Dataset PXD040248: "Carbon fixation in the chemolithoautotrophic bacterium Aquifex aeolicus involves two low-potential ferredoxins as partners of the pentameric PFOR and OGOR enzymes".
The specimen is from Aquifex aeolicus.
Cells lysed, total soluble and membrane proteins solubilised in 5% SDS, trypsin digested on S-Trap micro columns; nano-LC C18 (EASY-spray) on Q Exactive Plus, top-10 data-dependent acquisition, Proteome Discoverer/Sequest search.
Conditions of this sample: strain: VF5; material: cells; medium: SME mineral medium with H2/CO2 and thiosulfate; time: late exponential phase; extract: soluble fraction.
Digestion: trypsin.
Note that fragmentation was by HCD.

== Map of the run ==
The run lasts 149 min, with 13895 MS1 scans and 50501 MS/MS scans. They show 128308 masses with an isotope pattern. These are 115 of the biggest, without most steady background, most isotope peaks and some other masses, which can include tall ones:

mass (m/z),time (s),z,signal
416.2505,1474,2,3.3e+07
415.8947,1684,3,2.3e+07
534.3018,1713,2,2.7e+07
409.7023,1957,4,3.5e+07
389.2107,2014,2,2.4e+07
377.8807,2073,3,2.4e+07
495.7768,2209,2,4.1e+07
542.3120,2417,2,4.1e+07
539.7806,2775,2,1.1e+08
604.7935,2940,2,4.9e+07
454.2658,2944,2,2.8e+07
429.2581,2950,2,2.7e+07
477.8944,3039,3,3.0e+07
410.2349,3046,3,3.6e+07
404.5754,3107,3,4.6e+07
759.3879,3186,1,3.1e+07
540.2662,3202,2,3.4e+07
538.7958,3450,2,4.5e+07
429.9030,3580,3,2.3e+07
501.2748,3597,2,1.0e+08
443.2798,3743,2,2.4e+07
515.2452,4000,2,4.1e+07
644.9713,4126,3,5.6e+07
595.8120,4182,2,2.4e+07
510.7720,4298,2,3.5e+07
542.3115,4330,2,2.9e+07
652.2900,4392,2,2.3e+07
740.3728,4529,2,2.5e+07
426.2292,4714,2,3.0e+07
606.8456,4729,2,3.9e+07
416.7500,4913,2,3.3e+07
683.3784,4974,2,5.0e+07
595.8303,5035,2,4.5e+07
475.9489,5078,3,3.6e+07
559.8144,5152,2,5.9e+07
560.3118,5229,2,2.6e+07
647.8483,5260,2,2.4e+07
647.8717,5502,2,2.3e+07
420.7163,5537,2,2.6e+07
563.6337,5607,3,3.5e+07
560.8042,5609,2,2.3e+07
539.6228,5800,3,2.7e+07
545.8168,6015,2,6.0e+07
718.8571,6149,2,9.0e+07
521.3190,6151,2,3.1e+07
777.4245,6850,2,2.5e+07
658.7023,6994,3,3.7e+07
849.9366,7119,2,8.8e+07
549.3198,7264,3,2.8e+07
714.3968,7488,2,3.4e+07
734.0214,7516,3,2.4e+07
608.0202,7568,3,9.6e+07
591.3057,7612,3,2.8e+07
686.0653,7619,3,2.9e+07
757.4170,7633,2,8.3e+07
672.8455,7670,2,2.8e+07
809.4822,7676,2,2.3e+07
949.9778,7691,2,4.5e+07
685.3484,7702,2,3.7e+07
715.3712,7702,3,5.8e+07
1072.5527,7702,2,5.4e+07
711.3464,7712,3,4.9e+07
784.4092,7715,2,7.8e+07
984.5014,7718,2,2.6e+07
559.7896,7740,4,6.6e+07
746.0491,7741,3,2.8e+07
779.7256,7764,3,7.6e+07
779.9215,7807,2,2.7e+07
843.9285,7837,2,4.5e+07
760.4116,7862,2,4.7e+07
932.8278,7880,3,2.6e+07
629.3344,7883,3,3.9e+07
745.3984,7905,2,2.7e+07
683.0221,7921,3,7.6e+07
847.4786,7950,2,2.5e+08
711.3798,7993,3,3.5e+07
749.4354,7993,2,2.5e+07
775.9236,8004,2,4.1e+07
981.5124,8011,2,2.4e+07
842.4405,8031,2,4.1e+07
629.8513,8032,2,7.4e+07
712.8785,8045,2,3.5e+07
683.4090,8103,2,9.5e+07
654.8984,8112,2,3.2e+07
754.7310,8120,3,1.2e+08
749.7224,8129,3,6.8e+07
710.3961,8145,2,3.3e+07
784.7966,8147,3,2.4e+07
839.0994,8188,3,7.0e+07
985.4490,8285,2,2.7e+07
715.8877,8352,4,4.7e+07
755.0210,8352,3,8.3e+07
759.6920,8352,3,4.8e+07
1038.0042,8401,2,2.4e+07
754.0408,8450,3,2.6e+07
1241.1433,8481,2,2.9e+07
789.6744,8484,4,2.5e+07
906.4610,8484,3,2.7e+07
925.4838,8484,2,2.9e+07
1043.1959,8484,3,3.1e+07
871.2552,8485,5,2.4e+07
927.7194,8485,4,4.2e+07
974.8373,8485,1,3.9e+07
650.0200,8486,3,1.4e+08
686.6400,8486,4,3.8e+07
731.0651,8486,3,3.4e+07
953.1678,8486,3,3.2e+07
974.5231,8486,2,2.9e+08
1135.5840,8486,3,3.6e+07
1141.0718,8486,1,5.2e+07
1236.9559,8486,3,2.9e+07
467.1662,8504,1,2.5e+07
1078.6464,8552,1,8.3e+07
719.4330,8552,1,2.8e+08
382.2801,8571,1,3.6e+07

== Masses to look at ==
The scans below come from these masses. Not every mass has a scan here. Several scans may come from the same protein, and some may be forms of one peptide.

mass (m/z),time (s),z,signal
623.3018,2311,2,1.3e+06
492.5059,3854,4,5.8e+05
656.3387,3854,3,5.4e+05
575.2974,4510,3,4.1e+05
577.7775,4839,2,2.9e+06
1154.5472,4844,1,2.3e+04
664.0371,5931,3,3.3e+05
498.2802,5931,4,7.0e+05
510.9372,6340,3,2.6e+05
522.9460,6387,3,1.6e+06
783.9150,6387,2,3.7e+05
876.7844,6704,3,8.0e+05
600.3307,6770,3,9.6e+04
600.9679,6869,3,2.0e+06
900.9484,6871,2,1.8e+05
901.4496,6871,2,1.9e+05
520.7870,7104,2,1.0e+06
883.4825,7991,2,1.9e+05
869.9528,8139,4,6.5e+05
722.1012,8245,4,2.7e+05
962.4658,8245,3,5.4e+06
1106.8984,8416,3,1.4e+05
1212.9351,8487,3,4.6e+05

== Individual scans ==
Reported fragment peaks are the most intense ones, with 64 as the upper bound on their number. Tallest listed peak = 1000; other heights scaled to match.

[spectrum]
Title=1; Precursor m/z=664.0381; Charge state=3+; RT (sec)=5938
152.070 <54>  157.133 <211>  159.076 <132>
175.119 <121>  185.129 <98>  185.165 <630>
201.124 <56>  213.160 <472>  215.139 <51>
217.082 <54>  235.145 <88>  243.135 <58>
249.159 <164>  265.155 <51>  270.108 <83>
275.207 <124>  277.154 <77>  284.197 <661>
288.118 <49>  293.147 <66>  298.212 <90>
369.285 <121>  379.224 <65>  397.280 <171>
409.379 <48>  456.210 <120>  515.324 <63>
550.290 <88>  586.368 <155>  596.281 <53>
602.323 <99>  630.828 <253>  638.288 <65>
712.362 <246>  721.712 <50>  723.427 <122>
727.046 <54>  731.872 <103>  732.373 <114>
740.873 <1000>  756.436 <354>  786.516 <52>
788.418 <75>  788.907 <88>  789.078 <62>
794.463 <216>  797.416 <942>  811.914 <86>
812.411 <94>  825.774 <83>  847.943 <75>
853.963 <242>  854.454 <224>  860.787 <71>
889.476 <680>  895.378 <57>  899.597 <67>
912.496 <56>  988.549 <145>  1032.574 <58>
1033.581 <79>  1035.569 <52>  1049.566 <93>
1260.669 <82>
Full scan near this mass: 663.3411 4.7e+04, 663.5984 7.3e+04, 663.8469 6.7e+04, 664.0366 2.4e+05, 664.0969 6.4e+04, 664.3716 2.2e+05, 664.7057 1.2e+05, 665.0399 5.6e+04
Potential peptides:
- VIAILGYGSQGHAHALNLR: very high, 99%
Source protein: Ketol-acid reductoisomerase (NADP(+)) (ilvC, O67289)
Fragment matches:
int(IA-CO) 157.133
y1 175.119
int(IA) 185.129
a2 185.165
b2 213.160
b3 284.197
int(IAI) 298.212
a4 369.285
b4 397.280
y4 515.324
y10-NH3²⁺ 550.290
y5 586.368
y11²⁺ 602.323
y12²⁺ 630.828
y13²⁺ 712.362
y6 723.427
y14-H2O²⁺ 731.872
y14-H2O²⁺+i 732.373
y14²⁺ 740.873
y15-H2O²⁺ 788.418
y15-NH3²⁺ 788.907
y7 794.463
y15²⁺ 797.416
y16²⁺ 853.963
y17²⁺ 889.476
y9 988.549
y12 1260.669

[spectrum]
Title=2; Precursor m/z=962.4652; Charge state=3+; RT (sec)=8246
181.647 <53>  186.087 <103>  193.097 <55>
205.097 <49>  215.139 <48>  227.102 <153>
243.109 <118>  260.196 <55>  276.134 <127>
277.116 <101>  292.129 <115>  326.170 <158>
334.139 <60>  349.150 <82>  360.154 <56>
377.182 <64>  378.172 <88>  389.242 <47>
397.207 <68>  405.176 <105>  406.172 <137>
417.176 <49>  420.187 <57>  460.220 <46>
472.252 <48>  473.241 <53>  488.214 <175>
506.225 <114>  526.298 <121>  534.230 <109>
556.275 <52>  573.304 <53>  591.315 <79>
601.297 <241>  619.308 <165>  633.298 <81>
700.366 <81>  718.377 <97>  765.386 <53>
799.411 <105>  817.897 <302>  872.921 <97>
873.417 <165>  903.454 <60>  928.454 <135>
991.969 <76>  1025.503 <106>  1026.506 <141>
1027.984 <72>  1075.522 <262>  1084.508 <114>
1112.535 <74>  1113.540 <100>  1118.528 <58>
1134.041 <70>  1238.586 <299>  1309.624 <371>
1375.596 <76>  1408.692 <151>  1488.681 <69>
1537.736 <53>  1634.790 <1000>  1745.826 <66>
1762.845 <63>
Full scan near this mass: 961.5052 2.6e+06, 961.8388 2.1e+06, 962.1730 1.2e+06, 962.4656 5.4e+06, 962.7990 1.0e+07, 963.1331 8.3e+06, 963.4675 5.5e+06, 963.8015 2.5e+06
Potential peptides:
- AGFETLVNAGYQPEVAYFEC(cam)LHELK: very high, 99%
Source protein: Ketol-acid reductoisomerase (NADP(+)) (ilvC, O67289)
Fragment matches:
int(NA) 186.087
int(GF) 205.097
int(TL) 215.139
int(PE) 227.102
int(NAG) 243.109
y2 260.196
b3 276.134
int(FE) 277.116
int(YQ) 292.129
int(PEV) 326.170
int(GFE) 334.139
int(GYQ) 349.150
a4 377.182
y3 389.242
int(PEVA) 397.207
b4 405.176
int(NAGY) 406.172
int(AGYQ) 420.187
b5-H2O 488.214
b5 506.225
y4 526.298
a6 591.315
b6-H2O 601.297
b6 619.308
b7-H2O 700.366
b7 718.377
y6 799.411
y13²⁺ 817.897
y14-H2O²⁺ 872.921
y14-NH3²⁺ 873.417
b9 903.454
y7 928.454
y16²⁺ 991.969
y8 1075.522
y18²⁺ 1084.508
y19²⁺ 1134.041
y9 1238.586
y10 1309.624
y11 1408.692
y12 1537.736
y13 1634.790
y14-NH3 1745.826
y14 1762.845

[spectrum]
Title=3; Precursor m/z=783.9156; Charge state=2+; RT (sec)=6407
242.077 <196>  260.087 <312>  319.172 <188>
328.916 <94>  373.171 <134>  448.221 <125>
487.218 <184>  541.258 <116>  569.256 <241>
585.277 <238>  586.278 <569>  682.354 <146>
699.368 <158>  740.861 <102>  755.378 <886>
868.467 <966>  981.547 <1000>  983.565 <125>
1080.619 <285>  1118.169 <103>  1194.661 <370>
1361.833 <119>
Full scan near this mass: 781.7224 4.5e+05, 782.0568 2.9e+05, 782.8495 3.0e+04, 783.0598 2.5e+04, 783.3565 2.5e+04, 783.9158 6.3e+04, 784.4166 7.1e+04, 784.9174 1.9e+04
Potential peptides:
- DSGLNVIIGLHEGSR: very high, 99%
Source protein: Ketol-acid reductoisomerase (NADP(+)) (ilvC, O67289)
Fragment matches:
b3-H2O 242.077
b3 260.087
y3 319.172
b4 373.171
y4 448.221
b5 487.218
b6-NH3 569.256
y5 585.277
b6 586.278
b7-NH3 682.354
b7 699.368
y7 755.378
y8 868.467
y9 981.547
y10 1080.619
y11 1194.661

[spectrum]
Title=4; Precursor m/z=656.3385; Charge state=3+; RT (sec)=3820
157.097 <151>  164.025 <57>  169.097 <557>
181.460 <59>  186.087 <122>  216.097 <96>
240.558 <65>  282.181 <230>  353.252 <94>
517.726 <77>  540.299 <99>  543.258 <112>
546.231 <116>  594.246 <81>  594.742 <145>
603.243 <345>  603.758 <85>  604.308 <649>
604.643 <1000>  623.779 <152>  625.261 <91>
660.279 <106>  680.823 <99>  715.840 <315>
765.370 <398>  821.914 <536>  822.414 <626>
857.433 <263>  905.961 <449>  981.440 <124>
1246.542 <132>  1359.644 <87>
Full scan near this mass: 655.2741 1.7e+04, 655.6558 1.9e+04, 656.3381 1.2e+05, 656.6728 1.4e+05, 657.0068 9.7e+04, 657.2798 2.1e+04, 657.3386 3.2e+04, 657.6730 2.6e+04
Potential peptides:
- GVPALVAIHQDASGTC(cam)KDK: high, 90%
Source protein: Ketol-acid reductoisomerase (NADP(+)) (ilvC, O67289)
Fragment matches:
b2 157.097
int(ASG) 216.097
int(PAL) 282.181
y17³⁺ 604.308
y17³⁺+i 604.643
y11²⁺ 623.779
y13²⁺ 715.840
y14²⁺ 765.370
y15²⁺ 821.914
y15²⁺+i 822.414
y16²⁺ 857.433
y17²⁺ 905.961
y9 981.440
y11 1246.542
y12 1359.644

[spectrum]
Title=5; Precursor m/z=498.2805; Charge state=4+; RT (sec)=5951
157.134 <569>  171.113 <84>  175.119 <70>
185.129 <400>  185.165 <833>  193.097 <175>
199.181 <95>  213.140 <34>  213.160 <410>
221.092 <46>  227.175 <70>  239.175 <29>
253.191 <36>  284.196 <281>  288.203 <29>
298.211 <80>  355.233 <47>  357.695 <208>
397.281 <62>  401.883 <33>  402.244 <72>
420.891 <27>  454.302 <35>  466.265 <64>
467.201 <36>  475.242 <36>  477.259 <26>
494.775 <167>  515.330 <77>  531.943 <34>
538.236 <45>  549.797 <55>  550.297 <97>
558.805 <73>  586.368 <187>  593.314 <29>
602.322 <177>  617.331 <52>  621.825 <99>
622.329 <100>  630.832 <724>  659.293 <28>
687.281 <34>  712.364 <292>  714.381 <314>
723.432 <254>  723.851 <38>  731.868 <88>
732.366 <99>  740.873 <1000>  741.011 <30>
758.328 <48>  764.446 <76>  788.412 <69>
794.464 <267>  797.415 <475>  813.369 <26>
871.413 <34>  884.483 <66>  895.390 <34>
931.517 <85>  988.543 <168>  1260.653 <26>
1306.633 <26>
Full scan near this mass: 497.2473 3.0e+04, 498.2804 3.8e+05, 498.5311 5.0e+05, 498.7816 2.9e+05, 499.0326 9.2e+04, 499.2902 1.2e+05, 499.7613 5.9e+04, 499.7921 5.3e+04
The same neutral mass as scan 1, at another charge and at about the same time. Recurring here: that scan's y7, y9, y11²⁺, y12, y12²⁺, y13²⁺, y14²⁺ and y15²⁺.
Potential peptides:
- VIAILGYGSQGHAHALNLR: very high, 99%
Source protein: Ketol-acid reductoisomerase (NADP(+)) (ilvC, O67289)
Fragment matches:
int(IA-CO) 157.134
int(LG) 171.113
y1 175.119
int(IA) 185.129
a2 185.165
int(GY-CO) 193.097
int(IL-CO) 199.181
b2 213.160
int(GY) 221.092
int(IL) 227.175
b3 284.196
y2 288.203
int(IAI) 298.211
int(AILG) 355.233
b4 397.281
y11³⁺ 401.883
y3 402.244
y12³⁺ 420.891
y8²⁺ 466.265
y13³⁺ 475.242
y9²⁺ 494.775
y4 515.330
y15³⁺ 531.943
y10-NH3²⁺ 550.297
y10²⁺ 558.805
y5 586.368
y17³⁺ 593.314
y11²⁺ 602.322
y12-H2O²⁺ 621.825
y12-H2O²⁺+i 622.329
y12²⁺ 630.832
y13²⁺ 712.364
y6 723.432
y14-H2O²⁺ 731.868
y14-NH3²⁺ 732.366
y14²⁺ 740.873
y15-H2O²⁺ 788.412
y7 794.464
y15²⁺ 797.415
y8 931.517
y9 988.543
y12 1260.653

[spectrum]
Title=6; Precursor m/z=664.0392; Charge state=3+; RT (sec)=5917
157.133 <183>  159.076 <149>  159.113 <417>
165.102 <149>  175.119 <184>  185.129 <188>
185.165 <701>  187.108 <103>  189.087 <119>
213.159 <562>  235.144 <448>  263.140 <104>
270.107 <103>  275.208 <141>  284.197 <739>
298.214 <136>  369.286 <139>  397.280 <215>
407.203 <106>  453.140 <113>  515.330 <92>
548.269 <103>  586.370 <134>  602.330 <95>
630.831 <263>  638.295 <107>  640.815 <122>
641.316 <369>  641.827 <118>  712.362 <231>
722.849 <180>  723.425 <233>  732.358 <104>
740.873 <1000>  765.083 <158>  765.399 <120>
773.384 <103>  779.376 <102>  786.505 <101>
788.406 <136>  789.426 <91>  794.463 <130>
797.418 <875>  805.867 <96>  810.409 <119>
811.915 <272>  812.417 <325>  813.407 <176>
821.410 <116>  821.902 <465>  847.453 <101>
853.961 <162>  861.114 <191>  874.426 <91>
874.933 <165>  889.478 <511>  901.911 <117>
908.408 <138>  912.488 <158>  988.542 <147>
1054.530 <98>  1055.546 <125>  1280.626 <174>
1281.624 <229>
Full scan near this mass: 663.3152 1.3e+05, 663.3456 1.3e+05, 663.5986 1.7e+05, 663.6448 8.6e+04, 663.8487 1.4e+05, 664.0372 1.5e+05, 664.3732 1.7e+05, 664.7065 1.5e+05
The same neutral mass as scan 5, in a different charge state. Shared peaks include scan 5's y5, y6, y7, y9, y12²⁺, y13²⁺, y14²⁺ and y15²⁺.
Potential peptides:
- VIAILGYGSQGHAHALNLR: very high, 99%
Source protein: Ketol-acid reductoisomerase (NADP(+)) (ilvC, O67289)
Fragment matches:
int(IA-CO) 157.133
y1 175.119
int(IA) 185.129
a2 185.165
b2 213.159
b3 284.197
int(IAI) 298.214
a4 369.286
b4 397.280
y4 515.330
y5 586.370
y12²⁺ 630.831
y13²⁺ 712.362
y6 723.425
y14-NH3²⁺ 732.358
y14²⁺ 740.873
y15-H2O²⁺ 788.406
y7 794.463
y15²⁺ 797.418
y16²⁺ 853.961
y17²⁺ 889.478
y9 988.542

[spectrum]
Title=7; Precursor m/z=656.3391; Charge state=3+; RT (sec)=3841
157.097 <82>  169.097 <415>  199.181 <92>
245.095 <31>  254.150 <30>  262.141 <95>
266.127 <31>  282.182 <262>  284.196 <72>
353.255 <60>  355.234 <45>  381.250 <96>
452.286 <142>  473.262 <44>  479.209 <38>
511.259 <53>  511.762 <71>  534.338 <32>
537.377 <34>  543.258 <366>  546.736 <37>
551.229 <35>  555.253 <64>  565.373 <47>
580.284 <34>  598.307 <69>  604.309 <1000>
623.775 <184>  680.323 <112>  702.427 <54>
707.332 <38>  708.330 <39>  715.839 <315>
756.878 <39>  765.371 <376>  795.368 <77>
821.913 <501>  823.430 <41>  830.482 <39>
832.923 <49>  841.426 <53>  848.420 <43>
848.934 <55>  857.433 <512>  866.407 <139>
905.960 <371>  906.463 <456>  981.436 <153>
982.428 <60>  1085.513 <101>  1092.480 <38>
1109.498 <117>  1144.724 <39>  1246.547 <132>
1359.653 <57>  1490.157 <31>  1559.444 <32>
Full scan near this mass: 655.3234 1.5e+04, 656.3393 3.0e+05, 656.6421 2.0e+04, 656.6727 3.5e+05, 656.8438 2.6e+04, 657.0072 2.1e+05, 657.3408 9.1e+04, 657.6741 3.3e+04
The same precursor as scan 4 and at about the same time. Shared peaks include that scan's y11²⁺, y12, y13²⁺, y14²⁺, y15²⁺, y16²⁺, y17²⁺ and y17³⁺.
Potential peptides:
- GVPALVAIHQDASGTC(cam)KDK: very high, 99%
Source protein: Ketol-acid reductoisomerase (NADP(+)) (ilvC, O67289)
Fragment matches:
b2 157.097
int(PA) 169.097
b3 254.150
y2 262.141
int(HQ) 266.127
int(PAL) 282.182
int(ALV) 284.196
int(ALVA) 355.234
int(VPAL) 381.250
int(PALVA) 452.286
y10-NH3²⁺ 546.736
y10²⁺ 555.253
int(PALVAI) 565.373
y17³⁺ 604.309
y11²⁺ 623.775
y12²⁺ 680.323
y13-NH3²⁺ 707.332
y6 708.330
y13²⁺ 715.839
y14²⁺ 765.371
y7 795.368
y15²⁺ 821.913
y16-H2O²⁺ 848.420
y16-NH3²⁺ 848.934
y16²⁺ 857.433
y8 866.407
y17²⁺ 905.960
y17²⁺+i 906.463
y9 981.436
y10-NH3 1092.480
y10 1109.498
y11 1246.547
y12 1359.653

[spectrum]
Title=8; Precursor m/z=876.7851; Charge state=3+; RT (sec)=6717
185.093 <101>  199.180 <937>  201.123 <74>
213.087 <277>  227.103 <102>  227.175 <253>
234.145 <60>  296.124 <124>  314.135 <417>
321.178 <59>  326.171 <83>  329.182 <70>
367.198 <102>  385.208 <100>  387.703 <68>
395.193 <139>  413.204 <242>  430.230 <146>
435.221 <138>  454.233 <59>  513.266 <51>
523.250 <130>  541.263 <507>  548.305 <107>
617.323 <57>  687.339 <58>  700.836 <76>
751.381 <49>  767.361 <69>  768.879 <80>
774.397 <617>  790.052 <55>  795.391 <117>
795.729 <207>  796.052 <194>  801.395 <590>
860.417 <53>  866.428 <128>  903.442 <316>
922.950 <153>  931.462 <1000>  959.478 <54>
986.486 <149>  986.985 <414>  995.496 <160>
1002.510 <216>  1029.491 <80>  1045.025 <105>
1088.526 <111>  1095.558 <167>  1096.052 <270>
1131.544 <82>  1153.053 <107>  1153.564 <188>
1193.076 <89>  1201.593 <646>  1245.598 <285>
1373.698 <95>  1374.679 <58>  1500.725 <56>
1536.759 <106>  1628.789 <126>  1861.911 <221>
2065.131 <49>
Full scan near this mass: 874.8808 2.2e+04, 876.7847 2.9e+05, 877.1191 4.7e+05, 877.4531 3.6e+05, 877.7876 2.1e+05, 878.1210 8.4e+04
Potential peptides:
- LIPDTVQPEVYKNEVEPELNSSK: very high, 99%
Source protein: Ketol-acid reductoisomerase (NADP(+)) (ilvC, O67289)
Fragment matches:
int(PD-CO) 185.093
a2 199.180
int(TV) 201.123
int(PD) 213.087
int(PE) 227.103
b2 227.175
y2 234.145
int(PDT-H2O) 296.124
int(PDT) 314.135
y3 321.178
int(IPD) 326.171
int(TVQ) 329.182
y7²⁺ 387.703
int(PDTV) 413.204
y4 435.221
int(VQPE) 454.233
int(PDTVQ) 541.263
y5 548.305
y12²⁺ 687.339
y13²⁺ 768.879
y7 774.397
y21³⁺ 801.395
y8 903.442
y16-NH3²⁺ 922.950
y16²⁺ 931.462
y17-H2O²⁺ 986.486
y17-NH3²⁺ 986.985
y17²⁺ 995.496
y9 1002.510
y18²⁺ 1045.025
y19²⁺ 1095.558
y19²⁺+i 1096.052
y10 1131.544
y20²⁺ 1153.053
y20²⁺+i 1153.564
y21-NH3²⁺ 1193.076
y21²⁺ 1201.593
y11 1245.598
y12 1373.698
y13 1536.759
y16 1861.911

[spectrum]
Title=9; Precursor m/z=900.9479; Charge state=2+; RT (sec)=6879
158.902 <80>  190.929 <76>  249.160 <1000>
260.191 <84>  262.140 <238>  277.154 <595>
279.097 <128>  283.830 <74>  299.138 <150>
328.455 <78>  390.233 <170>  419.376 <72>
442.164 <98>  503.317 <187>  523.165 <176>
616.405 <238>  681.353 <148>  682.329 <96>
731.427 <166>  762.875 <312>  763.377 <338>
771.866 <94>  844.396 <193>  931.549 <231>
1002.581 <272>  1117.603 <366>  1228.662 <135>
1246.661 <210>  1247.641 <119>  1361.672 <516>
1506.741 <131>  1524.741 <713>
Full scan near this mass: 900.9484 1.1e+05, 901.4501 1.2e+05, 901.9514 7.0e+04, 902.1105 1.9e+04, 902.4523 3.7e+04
Potential peptides:
- IYYDEDASLDILKDK: very high, 99%
Source protein: Ketol-acid reductoisomerase (NADP(+)) (ilvC, O67289)
Fragment matches:
a2 249.160
y2 262.140
b2 277.154
int(YD) 279.097
y3 390.233
y4 503.317
int(YDED) 523.165
y5 616.405
y12²⁺ 681.353
y6 731.427
y13²⁺ 762.875
y13²⁺+i 763.377
y14²⁺ 844.396
y8 931.549
y9 1002.581
y10 1117.603
y11 1246.661
y12 1361.672
y13-H2O 1506.741
y13 1524.741

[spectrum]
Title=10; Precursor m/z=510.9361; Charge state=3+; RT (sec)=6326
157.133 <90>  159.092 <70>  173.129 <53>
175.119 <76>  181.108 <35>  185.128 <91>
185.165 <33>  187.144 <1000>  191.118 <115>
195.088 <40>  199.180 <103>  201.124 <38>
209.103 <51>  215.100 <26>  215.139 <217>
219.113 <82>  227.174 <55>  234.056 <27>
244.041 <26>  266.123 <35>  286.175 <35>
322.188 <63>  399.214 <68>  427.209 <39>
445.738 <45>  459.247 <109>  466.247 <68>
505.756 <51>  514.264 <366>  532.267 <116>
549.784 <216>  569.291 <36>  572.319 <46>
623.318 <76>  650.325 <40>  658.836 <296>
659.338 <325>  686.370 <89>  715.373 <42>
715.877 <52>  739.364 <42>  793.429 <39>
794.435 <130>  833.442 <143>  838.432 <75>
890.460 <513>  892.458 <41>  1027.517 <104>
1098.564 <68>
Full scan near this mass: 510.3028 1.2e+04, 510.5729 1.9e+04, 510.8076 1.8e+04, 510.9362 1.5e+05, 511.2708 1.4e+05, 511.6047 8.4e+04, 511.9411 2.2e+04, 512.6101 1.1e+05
Potential peptides:
- TLAFAHGFNIHFR: very high, 99%
Source protein: Ketol-acid reductoisomerase (NADP(+)) (ilvC, O67289)
Fragment matches:
int(LA-CO) 157.133
y1 175.119
int(AH-CO) 181.108
int(LA) 185.128
a2 187.144
int(AF-CO) 191.118
int(HG) 195.088
int(AH) 209.103
b2 215.139
int(AF) 219.113
int(AHG) 266.123
b3 286.175
y2 322.188
int(AFAH) 427.209
y7²⁺ 445.738
y3 459.247
y8-NH3²⁺ 505.756
y8²⁺ 514.264
y9²⁺ 549.784
y10²⁺ 623.318
y11-NH3²⁺ 650.325
y11²⁺ 658.836
y11²⁺+i 659.338
y5 686.370
y12²⁺ 715.373
y12²⁺+i 715.877
y6 833.442
y7 890.460
y8 1027.517
y9 1098.564

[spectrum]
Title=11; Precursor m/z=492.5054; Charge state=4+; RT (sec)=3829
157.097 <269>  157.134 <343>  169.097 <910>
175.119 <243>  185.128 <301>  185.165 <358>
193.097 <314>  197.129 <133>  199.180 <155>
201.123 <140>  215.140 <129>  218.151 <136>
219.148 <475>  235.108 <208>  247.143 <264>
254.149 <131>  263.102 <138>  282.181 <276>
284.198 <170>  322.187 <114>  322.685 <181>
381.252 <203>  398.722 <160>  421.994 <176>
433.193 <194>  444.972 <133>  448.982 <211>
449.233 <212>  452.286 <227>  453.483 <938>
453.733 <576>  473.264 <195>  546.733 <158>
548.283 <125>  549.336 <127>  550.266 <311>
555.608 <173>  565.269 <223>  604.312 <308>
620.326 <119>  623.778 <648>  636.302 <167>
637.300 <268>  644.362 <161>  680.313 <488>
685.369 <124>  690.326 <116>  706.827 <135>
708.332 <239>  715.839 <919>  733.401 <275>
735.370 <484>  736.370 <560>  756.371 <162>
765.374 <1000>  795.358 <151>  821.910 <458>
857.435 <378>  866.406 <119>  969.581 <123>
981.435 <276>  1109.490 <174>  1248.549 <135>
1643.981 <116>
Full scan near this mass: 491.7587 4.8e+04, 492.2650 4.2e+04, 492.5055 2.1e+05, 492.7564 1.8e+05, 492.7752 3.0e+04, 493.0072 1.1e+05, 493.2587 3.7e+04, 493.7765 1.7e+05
Same neutral mass as scan 4, in a different charge state and at about the same time. Recurring here: that scan's b2, y9, y11²⁺, y13²⁺, y14²⁺, y15²⁺, y16²⁺ and y17³⁺.
Potential peptides:
- GVPALVAIHQDASGTC(cam)KDK: very high, 99%
Source protein: Ketol-acid reductoisomerase (NADP(+)) (ilvC, O67289)
Fragment matches:
b2 157.097
b3 254.149
int(PAL) 282.181
int(ALV) 284.198
int(AIH) 322.187
int(VPAL) 381.252
int(PALVA) 452.286
y17⁴⁺ 453.483
y17⁴⁺+i 453.733
y10-NH3²⁺ 546.733
y15³⁺ 548.283
y4 550.266
y17³⁺ 604.312
y11²⁺ 623.778
y12²⁺ 680.313
y6-H2O 690.326
y13-H2O²⁺ 706.827
y6 708.332
y13²⁺ 715.839
y14-H2O²⁺ 756.371
y14²⁺ 765.374
y7 795.358
y15²⁺ 821.910
y16²⁺ 857.435
y8 866.406
y9 981.435
y10 1109.490

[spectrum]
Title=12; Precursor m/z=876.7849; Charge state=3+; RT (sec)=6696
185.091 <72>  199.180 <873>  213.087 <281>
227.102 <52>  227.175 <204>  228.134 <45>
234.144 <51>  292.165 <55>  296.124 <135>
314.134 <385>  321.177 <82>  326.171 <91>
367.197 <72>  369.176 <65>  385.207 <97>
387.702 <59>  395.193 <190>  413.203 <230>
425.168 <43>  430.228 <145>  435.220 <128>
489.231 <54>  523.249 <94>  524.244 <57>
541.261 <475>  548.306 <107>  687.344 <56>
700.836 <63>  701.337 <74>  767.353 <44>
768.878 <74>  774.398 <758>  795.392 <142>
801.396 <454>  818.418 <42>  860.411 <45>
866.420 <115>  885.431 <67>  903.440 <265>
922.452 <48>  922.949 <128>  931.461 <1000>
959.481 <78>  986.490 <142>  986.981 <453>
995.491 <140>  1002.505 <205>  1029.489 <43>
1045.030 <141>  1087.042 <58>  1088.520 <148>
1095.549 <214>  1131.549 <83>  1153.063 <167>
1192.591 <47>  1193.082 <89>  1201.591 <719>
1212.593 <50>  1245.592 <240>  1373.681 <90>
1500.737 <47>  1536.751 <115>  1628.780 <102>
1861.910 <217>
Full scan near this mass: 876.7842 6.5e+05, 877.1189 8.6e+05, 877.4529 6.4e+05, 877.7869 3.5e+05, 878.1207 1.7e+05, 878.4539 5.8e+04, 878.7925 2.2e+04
The same precursor as scan 8 and at about the same time. Shared peaks include that scan's y16, y16²⁺, y17²⁺, y18²⁺, y19²⁺, y20²⁺, y21²⁺ and y21³⁺.
Potential peptides:
- LIPDTVQPEVYKNEVEPELNSSK: very high, 99%
Source protein: Ketol-acid reductoisomerase (NADP(+)) (ilvC, O67289)
Fragment matches:
int(PD-CO) 185.091
a2 199.180
int(PD) 213.087
int(PE) 227.102
b2 227.175
int(VQ) 228.134
y2 234.144
int(YK) 292.165
int(PDT-H2O) 296.124
int(PDT) 314.134
y3 321.177
int(IPD) 326.171
y7²⁺ 387.702
int(PDTV) 413.203
y4 435.220
int(PEVY) 489.231
int(PDTVQ) 541.261
y5 548.306
y12²⁺ 687.344
y13²⁺ 768.878
y7 774.398
y21³⁺ 801.396
y14²⁺ 818.418
y8-H2O 885.431
y8 903.440
y16-H2O²⁺ 922.452
y16-NH3²⁺ 922.949
y16²⁺ 931.461
y17-H2O²⁺ 986.490
y17-NH3²⁺ 986.981
y17²⁺ 995.491
y9 1002.505
y18²⁺ 1045.030
y19-NH3²⁺ 1087.042
y19²⁺ 1095.549
y10 1131.549
y20²⁺ 1153.063
y21-H2O²⁺ 1192.591
y21-NH3²⁺ 1193.082
y21²⁺ 1201.591
y11 1245.592
y12 1373.681
y13 1536.751
y16 1861.910

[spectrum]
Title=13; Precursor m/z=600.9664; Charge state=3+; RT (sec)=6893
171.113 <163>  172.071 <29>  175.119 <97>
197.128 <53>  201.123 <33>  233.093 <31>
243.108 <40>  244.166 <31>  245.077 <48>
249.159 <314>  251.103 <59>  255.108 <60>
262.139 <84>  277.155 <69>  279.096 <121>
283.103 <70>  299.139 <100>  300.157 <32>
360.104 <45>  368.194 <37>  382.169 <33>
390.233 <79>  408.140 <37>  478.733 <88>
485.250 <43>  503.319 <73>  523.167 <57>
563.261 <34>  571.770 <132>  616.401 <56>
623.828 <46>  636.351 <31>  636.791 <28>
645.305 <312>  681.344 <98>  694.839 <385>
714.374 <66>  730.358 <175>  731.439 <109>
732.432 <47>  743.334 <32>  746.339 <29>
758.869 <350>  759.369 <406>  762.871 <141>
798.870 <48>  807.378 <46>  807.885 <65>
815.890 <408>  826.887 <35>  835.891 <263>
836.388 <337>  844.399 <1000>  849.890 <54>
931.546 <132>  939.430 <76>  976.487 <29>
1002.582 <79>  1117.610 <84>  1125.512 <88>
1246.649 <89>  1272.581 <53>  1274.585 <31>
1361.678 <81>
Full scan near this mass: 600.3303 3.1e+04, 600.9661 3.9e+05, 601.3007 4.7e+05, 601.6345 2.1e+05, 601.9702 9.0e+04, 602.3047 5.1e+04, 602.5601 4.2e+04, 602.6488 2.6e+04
The same neutral mass as scan 9, at another charge and at about the same time. The peaks in common include that scan's y8, y9, y10, y11, y12, y12²⁺, y13²⁺ and y14²⁺.
Potential peptides:
- IYYDEDASLDILKDK: very high, 99%
Source protein: Ketol-acid reductoisomerase (NADP(+)) (ilvC, O67289)
Fragment matches:
a2 249.159
y2 262.139
b2 277.155
int(DED) 360.104
y3 390.233
int(YDE) 408.140
y4 503.319
int(YDED) 523.167
y5 616.401
y11²⁺ 623.828
y12²⁺ 681.344
y13²⁺ 762.871
y14-NH3²⁺ 835.891
y14-NH3²⁺+i 836.388
y14²⁺ 844.399
y8 931.546
y9 1002.582
y10 1117.610
y11 1246.649
y12 1361.678

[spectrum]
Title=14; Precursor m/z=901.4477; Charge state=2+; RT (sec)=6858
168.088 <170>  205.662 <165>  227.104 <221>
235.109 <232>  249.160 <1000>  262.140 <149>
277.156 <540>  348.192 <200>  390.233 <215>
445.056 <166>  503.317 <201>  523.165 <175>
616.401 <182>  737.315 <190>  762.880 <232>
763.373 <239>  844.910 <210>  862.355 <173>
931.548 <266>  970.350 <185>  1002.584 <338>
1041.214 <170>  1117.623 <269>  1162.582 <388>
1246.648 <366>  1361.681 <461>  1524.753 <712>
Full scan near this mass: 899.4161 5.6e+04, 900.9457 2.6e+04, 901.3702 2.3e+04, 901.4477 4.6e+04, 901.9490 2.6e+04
Potential peptides:
- IYYDEDASLDILKDK with an M+1 precursor: very high, 99%
Source protein: Ketol-acid reductoisomerase (NADP(+)) (ilvC, O67289)
Fragment matches:
a2 249.160
y2 262.140
b2 277.156
y3 390.233
y4 503.317
int(YDED) 523.165
y5 616.401
y13²⁺ 762.880
y8 931.548
y9 1002.584
y10 1117.623
y11 1246.648
y12 1361.681
y13 1524.753

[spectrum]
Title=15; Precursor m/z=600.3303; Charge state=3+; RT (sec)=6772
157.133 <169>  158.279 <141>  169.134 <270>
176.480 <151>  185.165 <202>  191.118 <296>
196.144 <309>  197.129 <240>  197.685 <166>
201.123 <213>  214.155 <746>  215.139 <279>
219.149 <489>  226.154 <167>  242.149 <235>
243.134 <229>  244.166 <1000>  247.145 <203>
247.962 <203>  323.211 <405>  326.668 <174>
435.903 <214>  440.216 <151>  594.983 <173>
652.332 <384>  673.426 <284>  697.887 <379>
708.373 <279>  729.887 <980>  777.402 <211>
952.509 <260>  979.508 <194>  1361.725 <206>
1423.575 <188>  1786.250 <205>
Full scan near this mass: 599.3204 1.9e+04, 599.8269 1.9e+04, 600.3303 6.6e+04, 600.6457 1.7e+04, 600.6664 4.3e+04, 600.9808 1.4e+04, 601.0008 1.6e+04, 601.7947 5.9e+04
Potential peptides:
- QIVPPKDVDVFM(ox)VAPK: high, 90%
Source protein: Ketol-acid reductoisomerase (NADP(+)) (ilvC, O67289)
Fragment matches:
a2 214.155
y2-H2O 226.154
b2 242.149
y2 244.166
b3-H2O 323.211
int(PPKDVD) 652.332
y13-CH4SO²⁺ 697.887
y6 708.373
y13²⁺ 729.887
y12 1361.725

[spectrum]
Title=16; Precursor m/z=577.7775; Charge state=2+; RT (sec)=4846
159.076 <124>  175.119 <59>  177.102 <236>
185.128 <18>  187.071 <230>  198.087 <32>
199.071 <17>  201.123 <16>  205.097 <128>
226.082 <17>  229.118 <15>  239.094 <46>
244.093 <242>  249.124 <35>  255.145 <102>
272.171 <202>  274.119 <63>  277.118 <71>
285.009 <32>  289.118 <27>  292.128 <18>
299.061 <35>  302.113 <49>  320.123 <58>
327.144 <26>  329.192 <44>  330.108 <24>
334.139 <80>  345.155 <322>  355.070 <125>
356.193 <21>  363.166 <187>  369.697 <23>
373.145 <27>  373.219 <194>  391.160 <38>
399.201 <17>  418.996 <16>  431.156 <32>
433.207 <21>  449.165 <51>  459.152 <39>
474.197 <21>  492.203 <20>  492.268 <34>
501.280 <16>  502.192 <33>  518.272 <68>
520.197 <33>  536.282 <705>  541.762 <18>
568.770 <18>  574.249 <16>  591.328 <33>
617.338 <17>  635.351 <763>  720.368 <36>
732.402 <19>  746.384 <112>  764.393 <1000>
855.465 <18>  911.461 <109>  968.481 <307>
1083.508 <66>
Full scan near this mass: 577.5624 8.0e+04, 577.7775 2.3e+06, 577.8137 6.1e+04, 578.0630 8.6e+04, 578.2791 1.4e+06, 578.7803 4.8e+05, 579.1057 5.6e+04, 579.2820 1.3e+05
Potential peptides:
- ADGFEVYTPR: very high, 99%
Source protein: Ketol-acid reductoisomerase (NADP(+)) (ilvC, O67289)
Fragment matches:
a2 159.076
y1 175.119
int(GF-CO) 177.102
b2 187.071
int(EV-CO) 201.123
int(GF) 205.097
b3-H2O 226.082
int(EV) 229.118
b3 244.093
int(FE-CO) 249.124
y2-NH3 255.145
y2 272.171
int(FE) 277.118
int(DGF) 320.123
int(GFE) 334.139
y3-NH3 356.193
a4 363.166
y3 373.219
b4 391.160
int(GFEV) 433.207
int(DGFE) 449.165
b5-H2O 502.192
y4-H2O 518.272
y4 536.282
precursor-H2O²⁺ 568.770
y5-H2O 617.338
y5 635.351
y6-H2O 746.384
y6 764.393
y7 911.461
y8 968.481
y9 1083.508

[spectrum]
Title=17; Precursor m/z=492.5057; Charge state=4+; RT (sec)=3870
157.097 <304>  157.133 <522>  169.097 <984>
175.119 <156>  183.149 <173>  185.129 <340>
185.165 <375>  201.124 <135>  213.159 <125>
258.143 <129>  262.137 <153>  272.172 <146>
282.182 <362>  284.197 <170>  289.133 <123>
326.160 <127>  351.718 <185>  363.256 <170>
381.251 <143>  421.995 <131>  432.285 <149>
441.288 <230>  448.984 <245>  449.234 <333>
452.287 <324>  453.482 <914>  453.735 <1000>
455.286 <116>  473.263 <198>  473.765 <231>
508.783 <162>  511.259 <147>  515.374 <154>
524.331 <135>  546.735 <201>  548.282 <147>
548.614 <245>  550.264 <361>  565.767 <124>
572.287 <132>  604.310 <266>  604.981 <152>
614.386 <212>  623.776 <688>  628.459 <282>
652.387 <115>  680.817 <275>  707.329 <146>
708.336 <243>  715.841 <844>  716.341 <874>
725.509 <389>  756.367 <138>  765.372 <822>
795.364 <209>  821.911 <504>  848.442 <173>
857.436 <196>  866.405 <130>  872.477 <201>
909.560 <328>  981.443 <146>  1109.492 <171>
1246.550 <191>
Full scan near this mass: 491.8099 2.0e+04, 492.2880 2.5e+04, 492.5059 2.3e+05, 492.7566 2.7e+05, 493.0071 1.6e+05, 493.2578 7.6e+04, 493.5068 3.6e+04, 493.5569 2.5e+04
Same neutral mass as scan 4, at another charge. Shared peaks include that scan's y9, y11, y11²⁺, y13²⁺, y14²⁺, y15²⁺, y16²⁺ and y17³⁺.
Potential peptides:
- GVPALVAIHQDASGTC(cam)KDK: very high, 99%
Source protein: Ketol-acid reductoisomerase (NADP(+)) (ilvC, O67289)
Fragment matches:
b2 157.097
y2 262.137
int(PAL) 282.182
int(ALV) 284.197
y5²⁺ 326.160
int(VPAL) 381.251
int(PALVA) 452.287
y17⁴⁺ 453.482
y17⁴⁺+i 453.735
y10-NH3²⁺ 546.735
y15³⁺ 548.282
y15³⁺+i 548.614
y4 550.264
y17³⁺ 604.310
y11²⁺ 623.776
y13-NH3²⁺ 707.329
y6 708.336
y13²⁺ 715.841
y13²⁺+i 716.341
y14-H2O²⁺ 756.367
y14²⁺ 765.372
y7 795.364
y15²⁺ 821.911
y16-H2O²⁺ 848.442
y16²⁺ 857.436
y8 866.405
y9 981.443
y10 1109.492
y11 1246.550

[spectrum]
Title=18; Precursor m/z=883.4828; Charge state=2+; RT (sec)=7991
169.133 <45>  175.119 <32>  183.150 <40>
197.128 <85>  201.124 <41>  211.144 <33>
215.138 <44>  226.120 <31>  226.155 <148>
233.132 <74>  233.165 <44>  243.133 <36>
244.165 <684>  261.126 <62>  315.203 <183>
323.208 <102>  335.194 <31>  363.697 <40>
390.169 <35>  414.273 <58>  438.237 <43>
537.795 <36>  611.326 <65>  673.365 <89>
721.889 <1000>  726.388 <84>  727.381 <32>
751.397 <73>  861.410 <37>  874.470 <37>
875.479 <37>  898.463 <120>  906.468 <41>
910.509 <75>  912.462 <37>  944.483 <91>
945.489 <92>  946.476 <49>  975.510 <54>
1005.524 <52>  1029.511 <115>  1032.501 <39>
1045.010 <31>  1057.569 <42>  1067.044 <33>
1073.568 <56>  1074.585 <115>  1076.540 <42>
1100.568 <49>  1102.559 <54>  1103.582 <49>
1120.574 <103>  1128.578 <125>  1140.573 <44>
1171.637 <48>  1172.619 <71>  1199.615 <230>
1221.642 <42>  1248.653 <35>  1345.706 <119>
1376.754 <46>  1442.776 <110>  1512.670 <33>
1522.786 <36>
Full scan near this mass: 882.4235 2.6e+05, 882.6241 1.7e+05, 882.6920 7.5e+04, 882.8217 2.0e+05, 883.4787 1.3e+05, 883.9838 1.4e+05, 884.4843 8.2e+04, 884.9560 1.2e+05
Potential peptides:
- (pyro)-QIVPPKDVDVFMVAPK: very high, 99%
Source protein: Ketol-acid reductoisomerase (NADP(+)) (ilvC, O67289)
Fragment matches:
a2 197.128
y2-H2O 226.155
y2 244.165
y3 315.203
int(PPK) 323.208
y4 414.273
int(PPKD) 438.237
b10²⁺ 537.795
b11²⁺ 611.326
y12²⁺ 673.365
y13²⁺ 721.889
b13²⁺ 726.388
precursor-H2O²⁺ 874.470
y8 906.468
b9 975.510
y9 1005.524
b10-NH3 1057.569
b10 1074.585
y10-H2O 1102.559
y10 1120.574
b11 1221.642
y11 1248.653
y12 1345.706
y13 1442.776
b14 1522.786

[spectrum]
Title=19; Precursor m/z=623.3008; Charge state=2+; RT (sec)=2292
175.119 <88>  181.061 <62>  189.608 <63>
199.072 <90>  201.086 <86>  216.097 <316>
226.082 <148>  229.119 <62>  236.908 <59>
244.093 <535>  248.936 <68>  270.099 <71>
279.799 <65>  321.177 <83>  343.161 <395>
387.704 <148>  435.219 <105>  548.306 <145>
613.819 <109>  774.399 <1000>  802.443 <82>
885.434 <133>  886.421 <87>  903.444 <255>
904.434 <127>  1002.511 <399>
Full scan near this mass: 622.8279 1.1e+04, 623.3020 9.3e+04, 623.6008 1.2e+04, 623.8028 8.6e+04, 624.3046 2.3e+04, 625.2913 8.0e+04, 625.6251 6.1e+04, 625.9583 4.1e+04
Relative to scan 12, the neutral mass is about 1382.75 Da lighter. Shared peaks include that scan's y3, y4, y5, y7, y7²⁺, y8 and y9.
Potential peptides:
- NEVEPELNSSK: very high, 99%
Source protein: Ketol-acid reductoisomerase (NADP(+)) (ilvC, O67289)
Fragment matches:
a2 216.097
b2-H2O 226.082
int(EV) 229.119
b2 244.093
y3 321.177
b3 343.161
y7²⁺ 387.704
y4 435.219
y5 548.306
y7 774.399
y8-H2O 885.434
y8-NH3 886.421
y8 903.444
y9 1002.511

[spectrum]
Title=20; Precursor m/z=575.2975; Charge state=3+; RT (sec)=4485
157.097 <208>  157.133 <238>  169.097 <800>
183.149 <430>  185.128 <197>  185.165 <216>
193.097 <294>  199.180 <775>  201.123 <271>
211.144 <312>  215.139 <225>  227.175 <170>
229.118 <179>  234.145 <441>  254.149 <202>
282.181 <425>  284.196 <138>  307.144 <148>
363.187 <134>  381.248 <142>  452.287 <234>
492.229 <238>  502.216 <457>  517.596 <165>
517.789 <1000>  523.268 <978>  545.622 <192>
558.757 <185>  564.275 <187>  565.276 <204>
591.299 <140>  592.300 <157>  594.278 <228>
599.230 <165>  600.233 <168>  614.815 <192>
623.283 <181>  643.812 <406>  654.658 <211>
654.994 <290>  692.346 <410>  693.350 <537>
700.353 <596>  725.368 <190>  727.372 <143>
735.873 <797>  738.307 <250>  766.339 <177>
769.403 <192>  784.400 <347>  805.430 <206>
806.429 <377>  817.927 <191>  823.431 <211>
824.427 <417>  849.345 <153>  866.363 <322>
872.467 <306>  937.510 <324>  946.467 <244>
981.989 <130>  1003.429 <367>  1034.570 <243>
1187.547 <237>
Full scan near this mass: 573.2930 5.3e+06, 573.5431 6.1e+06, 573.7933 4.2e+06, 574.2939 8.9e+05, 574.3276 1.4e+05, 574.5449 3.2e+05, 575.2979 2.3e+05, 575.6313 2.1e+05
Relative to scan 11, this peptide measures about 243.12 Da lighter. Shared peaks include that scan's b2 and b3. Shifted by that mass, divided by the ion's charge: scan 11's y4 to 307.144 (y2 here), y8 to 623.283 (y6 here), y9 to 738.307 (y7 here), y10 to 866.363 (y8 here), y11²⁺ to 502.216 (y9²⁺ here).
Potential peptides:
- GVPALVAIHQDASGTC(cam)K: very high, 99%
Source protein: Ketol-acid reductoisomerase (NADP(+)) (ilvC, O67289)
Fragment matches:
b2 157.097
b3 254.149
int(PAL) 282.181
int(ALV) 284.196
y2 307.144
int(VPAL) 381.248
int(PALVA) 452.287
y9²⁺ 502.216
y15³⁺ 523.268
y10²⁺ 558.757
y11²⁺ 594.278
y6 623.283
y12²⁺ 643.812
y13²⁺ 700.353
y14²⁺ 735.873
y7 738.307
y15²⁺ 784.400
y8-NH3 849.345
y8 866.363
y9 1003.429
y11 1187.547

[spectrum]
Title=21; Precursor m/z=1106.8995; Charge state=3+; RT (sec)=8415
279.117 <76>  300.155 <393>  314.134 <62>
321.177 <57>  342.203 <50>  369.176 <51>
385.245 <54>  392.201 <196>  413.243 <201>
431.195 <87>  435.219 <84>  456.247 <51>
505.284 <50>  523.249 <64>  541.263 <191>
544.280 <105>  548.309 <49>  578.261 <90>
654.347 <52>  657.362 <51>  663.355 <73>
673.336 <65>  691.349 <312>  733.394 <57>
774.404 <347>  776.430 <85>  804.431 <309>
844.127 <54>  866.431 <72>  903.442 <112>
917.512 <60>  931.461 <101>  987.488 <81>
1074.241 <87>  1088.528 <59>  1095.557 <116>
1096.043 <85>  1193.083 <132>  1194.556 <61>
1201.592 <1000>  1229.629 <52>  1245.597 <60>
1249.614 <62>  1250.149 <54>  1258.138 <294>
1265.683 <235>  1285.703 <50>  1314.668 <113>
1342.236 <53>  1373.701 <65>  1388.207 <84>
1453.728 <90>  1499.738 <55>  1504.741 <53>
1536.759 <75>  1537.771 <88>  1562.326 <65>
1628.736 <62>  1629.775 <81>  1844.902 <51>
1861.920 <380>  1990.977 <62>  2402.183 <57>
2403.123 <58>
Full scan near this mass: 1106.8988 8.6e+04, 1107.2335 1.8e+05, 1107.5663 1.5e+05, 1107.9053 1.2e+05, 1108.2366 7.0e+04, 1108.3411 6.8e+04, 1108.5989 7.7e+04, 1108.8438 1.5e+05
Relative to scan 8, this peptide measures about 690.34 Da heavier. The peaks in common include that scan's y8, y11, y12, y13, y16, y16²⁺, y19²⁺ and y21²⁺. Shifted by that mass: that scan's b2 to 917.512 (b8 here).
Potential peptides:
- ADIIMFLIPDTVQPEVYKNEVEPELNSSK: very high, 99%
Source protein: Ketol-acid reductoisomerase (NADP(+)) (ilvC, O67289)
Fragment matches:
int(MF) 279.117
b3 300.155
int(PDT) 314.134
y3 321.177
int(DII) 342.203
a4 385.245
int(IMF) 392.201
b4 413.243
y4 435.219
int(IIMF) 505.284
int(PDTVQ) 541.263
b5 544.280
y5 548.309
a6 663.355
b6-H2O 673.336
b6 691.349
y7 774.404
b7 804.431
y8 903.442
b8 917.512
y16²⁺ 931.461
y19²⁺ 1095.557
y21-NH3²⁺ 1193.083
y21²⁺ 1201.592
y11 1245.597
y22-NH3²⁺ 1249.614
y22²⁺ 1258.138
y23²⁺ 1314.668
y12 1373.701
y24²⁺ 1388.207
y25²⁺ 1453.728
b26²⁺ 1499.738
y13 1536.759
y13+i 1537.771
y16-NH3 1844.902
y16 1861.920
y21 2402.183

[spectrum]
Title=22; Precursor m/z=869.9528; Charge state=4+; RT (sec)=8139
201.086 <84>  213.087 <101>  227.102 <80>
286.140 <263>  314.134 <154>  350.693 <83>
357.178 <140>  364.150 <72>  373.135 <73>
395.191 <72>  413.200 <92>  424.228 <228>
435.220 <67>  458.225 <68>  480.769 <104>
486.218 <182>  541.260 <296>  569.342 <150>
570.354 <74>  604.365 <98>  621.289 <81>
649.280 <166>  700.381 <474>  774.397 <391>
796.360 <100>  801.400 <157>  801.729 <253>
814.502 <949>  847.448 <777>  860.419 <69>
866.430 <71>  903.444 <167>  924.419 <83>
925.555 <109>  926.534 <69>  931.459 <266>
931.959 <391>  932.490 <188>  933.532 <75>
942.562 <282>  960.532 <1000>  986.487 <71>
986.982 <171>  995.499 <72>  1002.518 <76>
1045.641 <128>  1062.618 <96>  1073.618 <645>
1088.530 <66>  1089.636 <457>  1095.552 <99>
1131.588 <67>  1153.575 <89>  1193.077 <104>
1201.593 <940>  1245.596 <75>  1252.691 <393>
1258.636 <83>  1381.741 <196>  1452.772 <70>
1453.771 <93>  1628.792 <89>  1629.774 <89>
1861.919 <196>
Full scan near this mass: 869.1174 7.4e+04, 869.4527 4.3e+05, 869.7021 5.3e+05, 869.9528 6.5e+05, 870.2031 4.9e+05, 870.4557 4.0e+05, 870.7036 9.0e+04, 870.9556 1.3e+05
Potential peptides:
- RADIIMFLIPDTVQPEVYKNEVEPELNSSK with an M+2 precursor: high, 90%
Source protein: Ketol-acid reductoisomerase (NADP(+)) (ilvC, O67289)
Fragment matches:
int(PD) 213.087
int(PE) 227.102
int(PDT) 314.134
b6²⁺ 350.693
int(ELN) 357.178
int(PDTV) 413.200
b7²⁺ 424.228
y4 435.220
b8²⁺ 480.769
int(PDTVQ) 541.260
b5 569.342
b6 700.381
y7 774.397
y21³⁺ 801.400
y21³⁺+i 801.729
b7 847.448
y8 903.444
y16²⁺ 931.459
y16²⁺+i 931.959
b8 960.532
y17-H2O²⁺ 986.487
y17-NH3²⁺ 986.982
y17²⁺ 995.499
y9 1002.518
b9 1073.618
y19²⁺ 1095.552
y21-NH3²⁺ 1193.077
y21²⁺ 1201.593
y11 1245.596
y16 1861.919

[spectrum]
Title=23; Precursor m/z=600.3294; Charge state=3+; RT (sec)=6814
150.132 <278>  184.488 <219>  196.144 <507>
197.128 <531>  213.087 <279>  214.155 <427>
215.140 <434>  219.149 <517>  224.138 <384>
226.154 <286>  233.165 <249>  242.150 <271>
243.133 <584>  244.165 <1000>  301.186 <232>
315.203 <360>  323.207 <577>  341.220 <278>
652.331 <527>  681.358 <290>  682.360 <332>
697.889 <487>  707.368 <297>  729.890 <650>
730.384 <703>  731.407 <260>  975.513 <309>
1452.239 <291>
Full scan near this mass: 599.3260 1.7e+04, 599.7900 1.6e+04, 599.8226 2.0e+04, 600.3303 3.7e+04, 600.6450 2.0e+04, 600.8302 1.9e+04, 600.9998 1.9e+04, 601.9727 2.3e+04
Same precursor as scan 15. The peaks in common include that scan's b2, y2 and y13²⁺.
Potential peptides:
- QIVPPKDVDVFM(ox)VAPK: high, 90%
Source protein: Ketol-acid reductoisomerase (NADP(+)) (ilvC, O67289)
Fragment matches:
a2 214.155
b2-H2O 224.138
y2-H2O 226.154
b2 242.150
y2 244.165
y3 315.203
b3-H2O 323.207
b3 341.220
int(PPKDVD) 652.331
y12²⁺ 681.358
y13-CH4SO²⁺ 697.889
y13²⁺ 729.890
b9-NH3 975.513

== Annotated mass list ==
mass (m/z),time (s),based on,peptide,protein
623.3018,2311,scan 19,NEVEPELNSSK,ilvC
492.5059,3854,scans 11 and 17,GVPALVAIHQDASGTC(cam)KDK,ilvC
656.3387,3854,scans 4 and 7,GVPALVAIHQDASGTC(cam)KDK,ilvC
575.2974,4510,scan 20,GVPALVAIHQDASGTC(cam)K,ilvC
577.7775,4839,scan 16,ADGFEVYTPR,ilvC
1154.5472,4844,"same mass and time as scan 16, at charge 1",ADGFEVYTPR,ilvC
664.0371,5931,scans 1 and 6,VIAILGYGSQGHAHALNLR,ilvC
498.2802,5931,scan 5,VIAILGYGSQGHAHALNLR,ilvC
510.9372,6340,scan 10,TLAFAHGFNIHFR,ilvC
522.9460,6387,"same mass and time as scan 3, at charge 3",DSGLNVIIGLHEGSR,ilvC
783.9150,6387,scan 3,DSGLNVIIGLHEGSR,ilvC
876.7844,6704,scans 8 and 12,LIPDTVQPEVYKNEVEPELNSSK,ilvC
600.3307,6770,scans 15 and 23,QIVPPKDVDVFM(ox)VAPK,ilvC
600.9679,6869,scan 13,IYYDEDASLDILKDK,ilvC
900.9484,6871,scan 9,IYYDEDASLDILKDK,ilvC
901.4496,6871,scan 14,IYYDEDASLDILKDK with an M+1 precursor,ilvC
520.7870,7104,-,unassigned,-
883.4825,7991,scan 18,(pyro)-QIVPPKDVDVFMVAPK,ilvC
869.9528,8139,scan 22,RADIIMFLIPDTVQPEVYKNEVEPELNSSK with an M+2 precursor,ilvC
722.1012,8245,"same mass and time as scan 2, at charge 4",AGFETLVNAGYQPEVAYFEC(cam)LHELK,ilvC
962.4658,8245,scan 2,AGFETLVNAGYQPEVAYFEC(cam)LHELK,ilvC
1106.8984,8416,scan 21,ADIIMFLIPDTVQPEVYKNEVEPELNSSK,ilvC
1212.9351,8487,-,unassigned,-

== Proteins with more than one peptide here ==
- Scans 1, 2, 3, 4, 5, 6, 7, 8, 9, 10, 11, 12, 13, 14, 15, 16, 17, 18, 19, 20, 21, 22 and 23: 13 peptides of Ketol-acid reductoisomerase (NADP(+)) (ilvC, O67289). These scans cover residues 4-52, 59-68, 73-131, 146-164 and 209-233 of its 333 residues.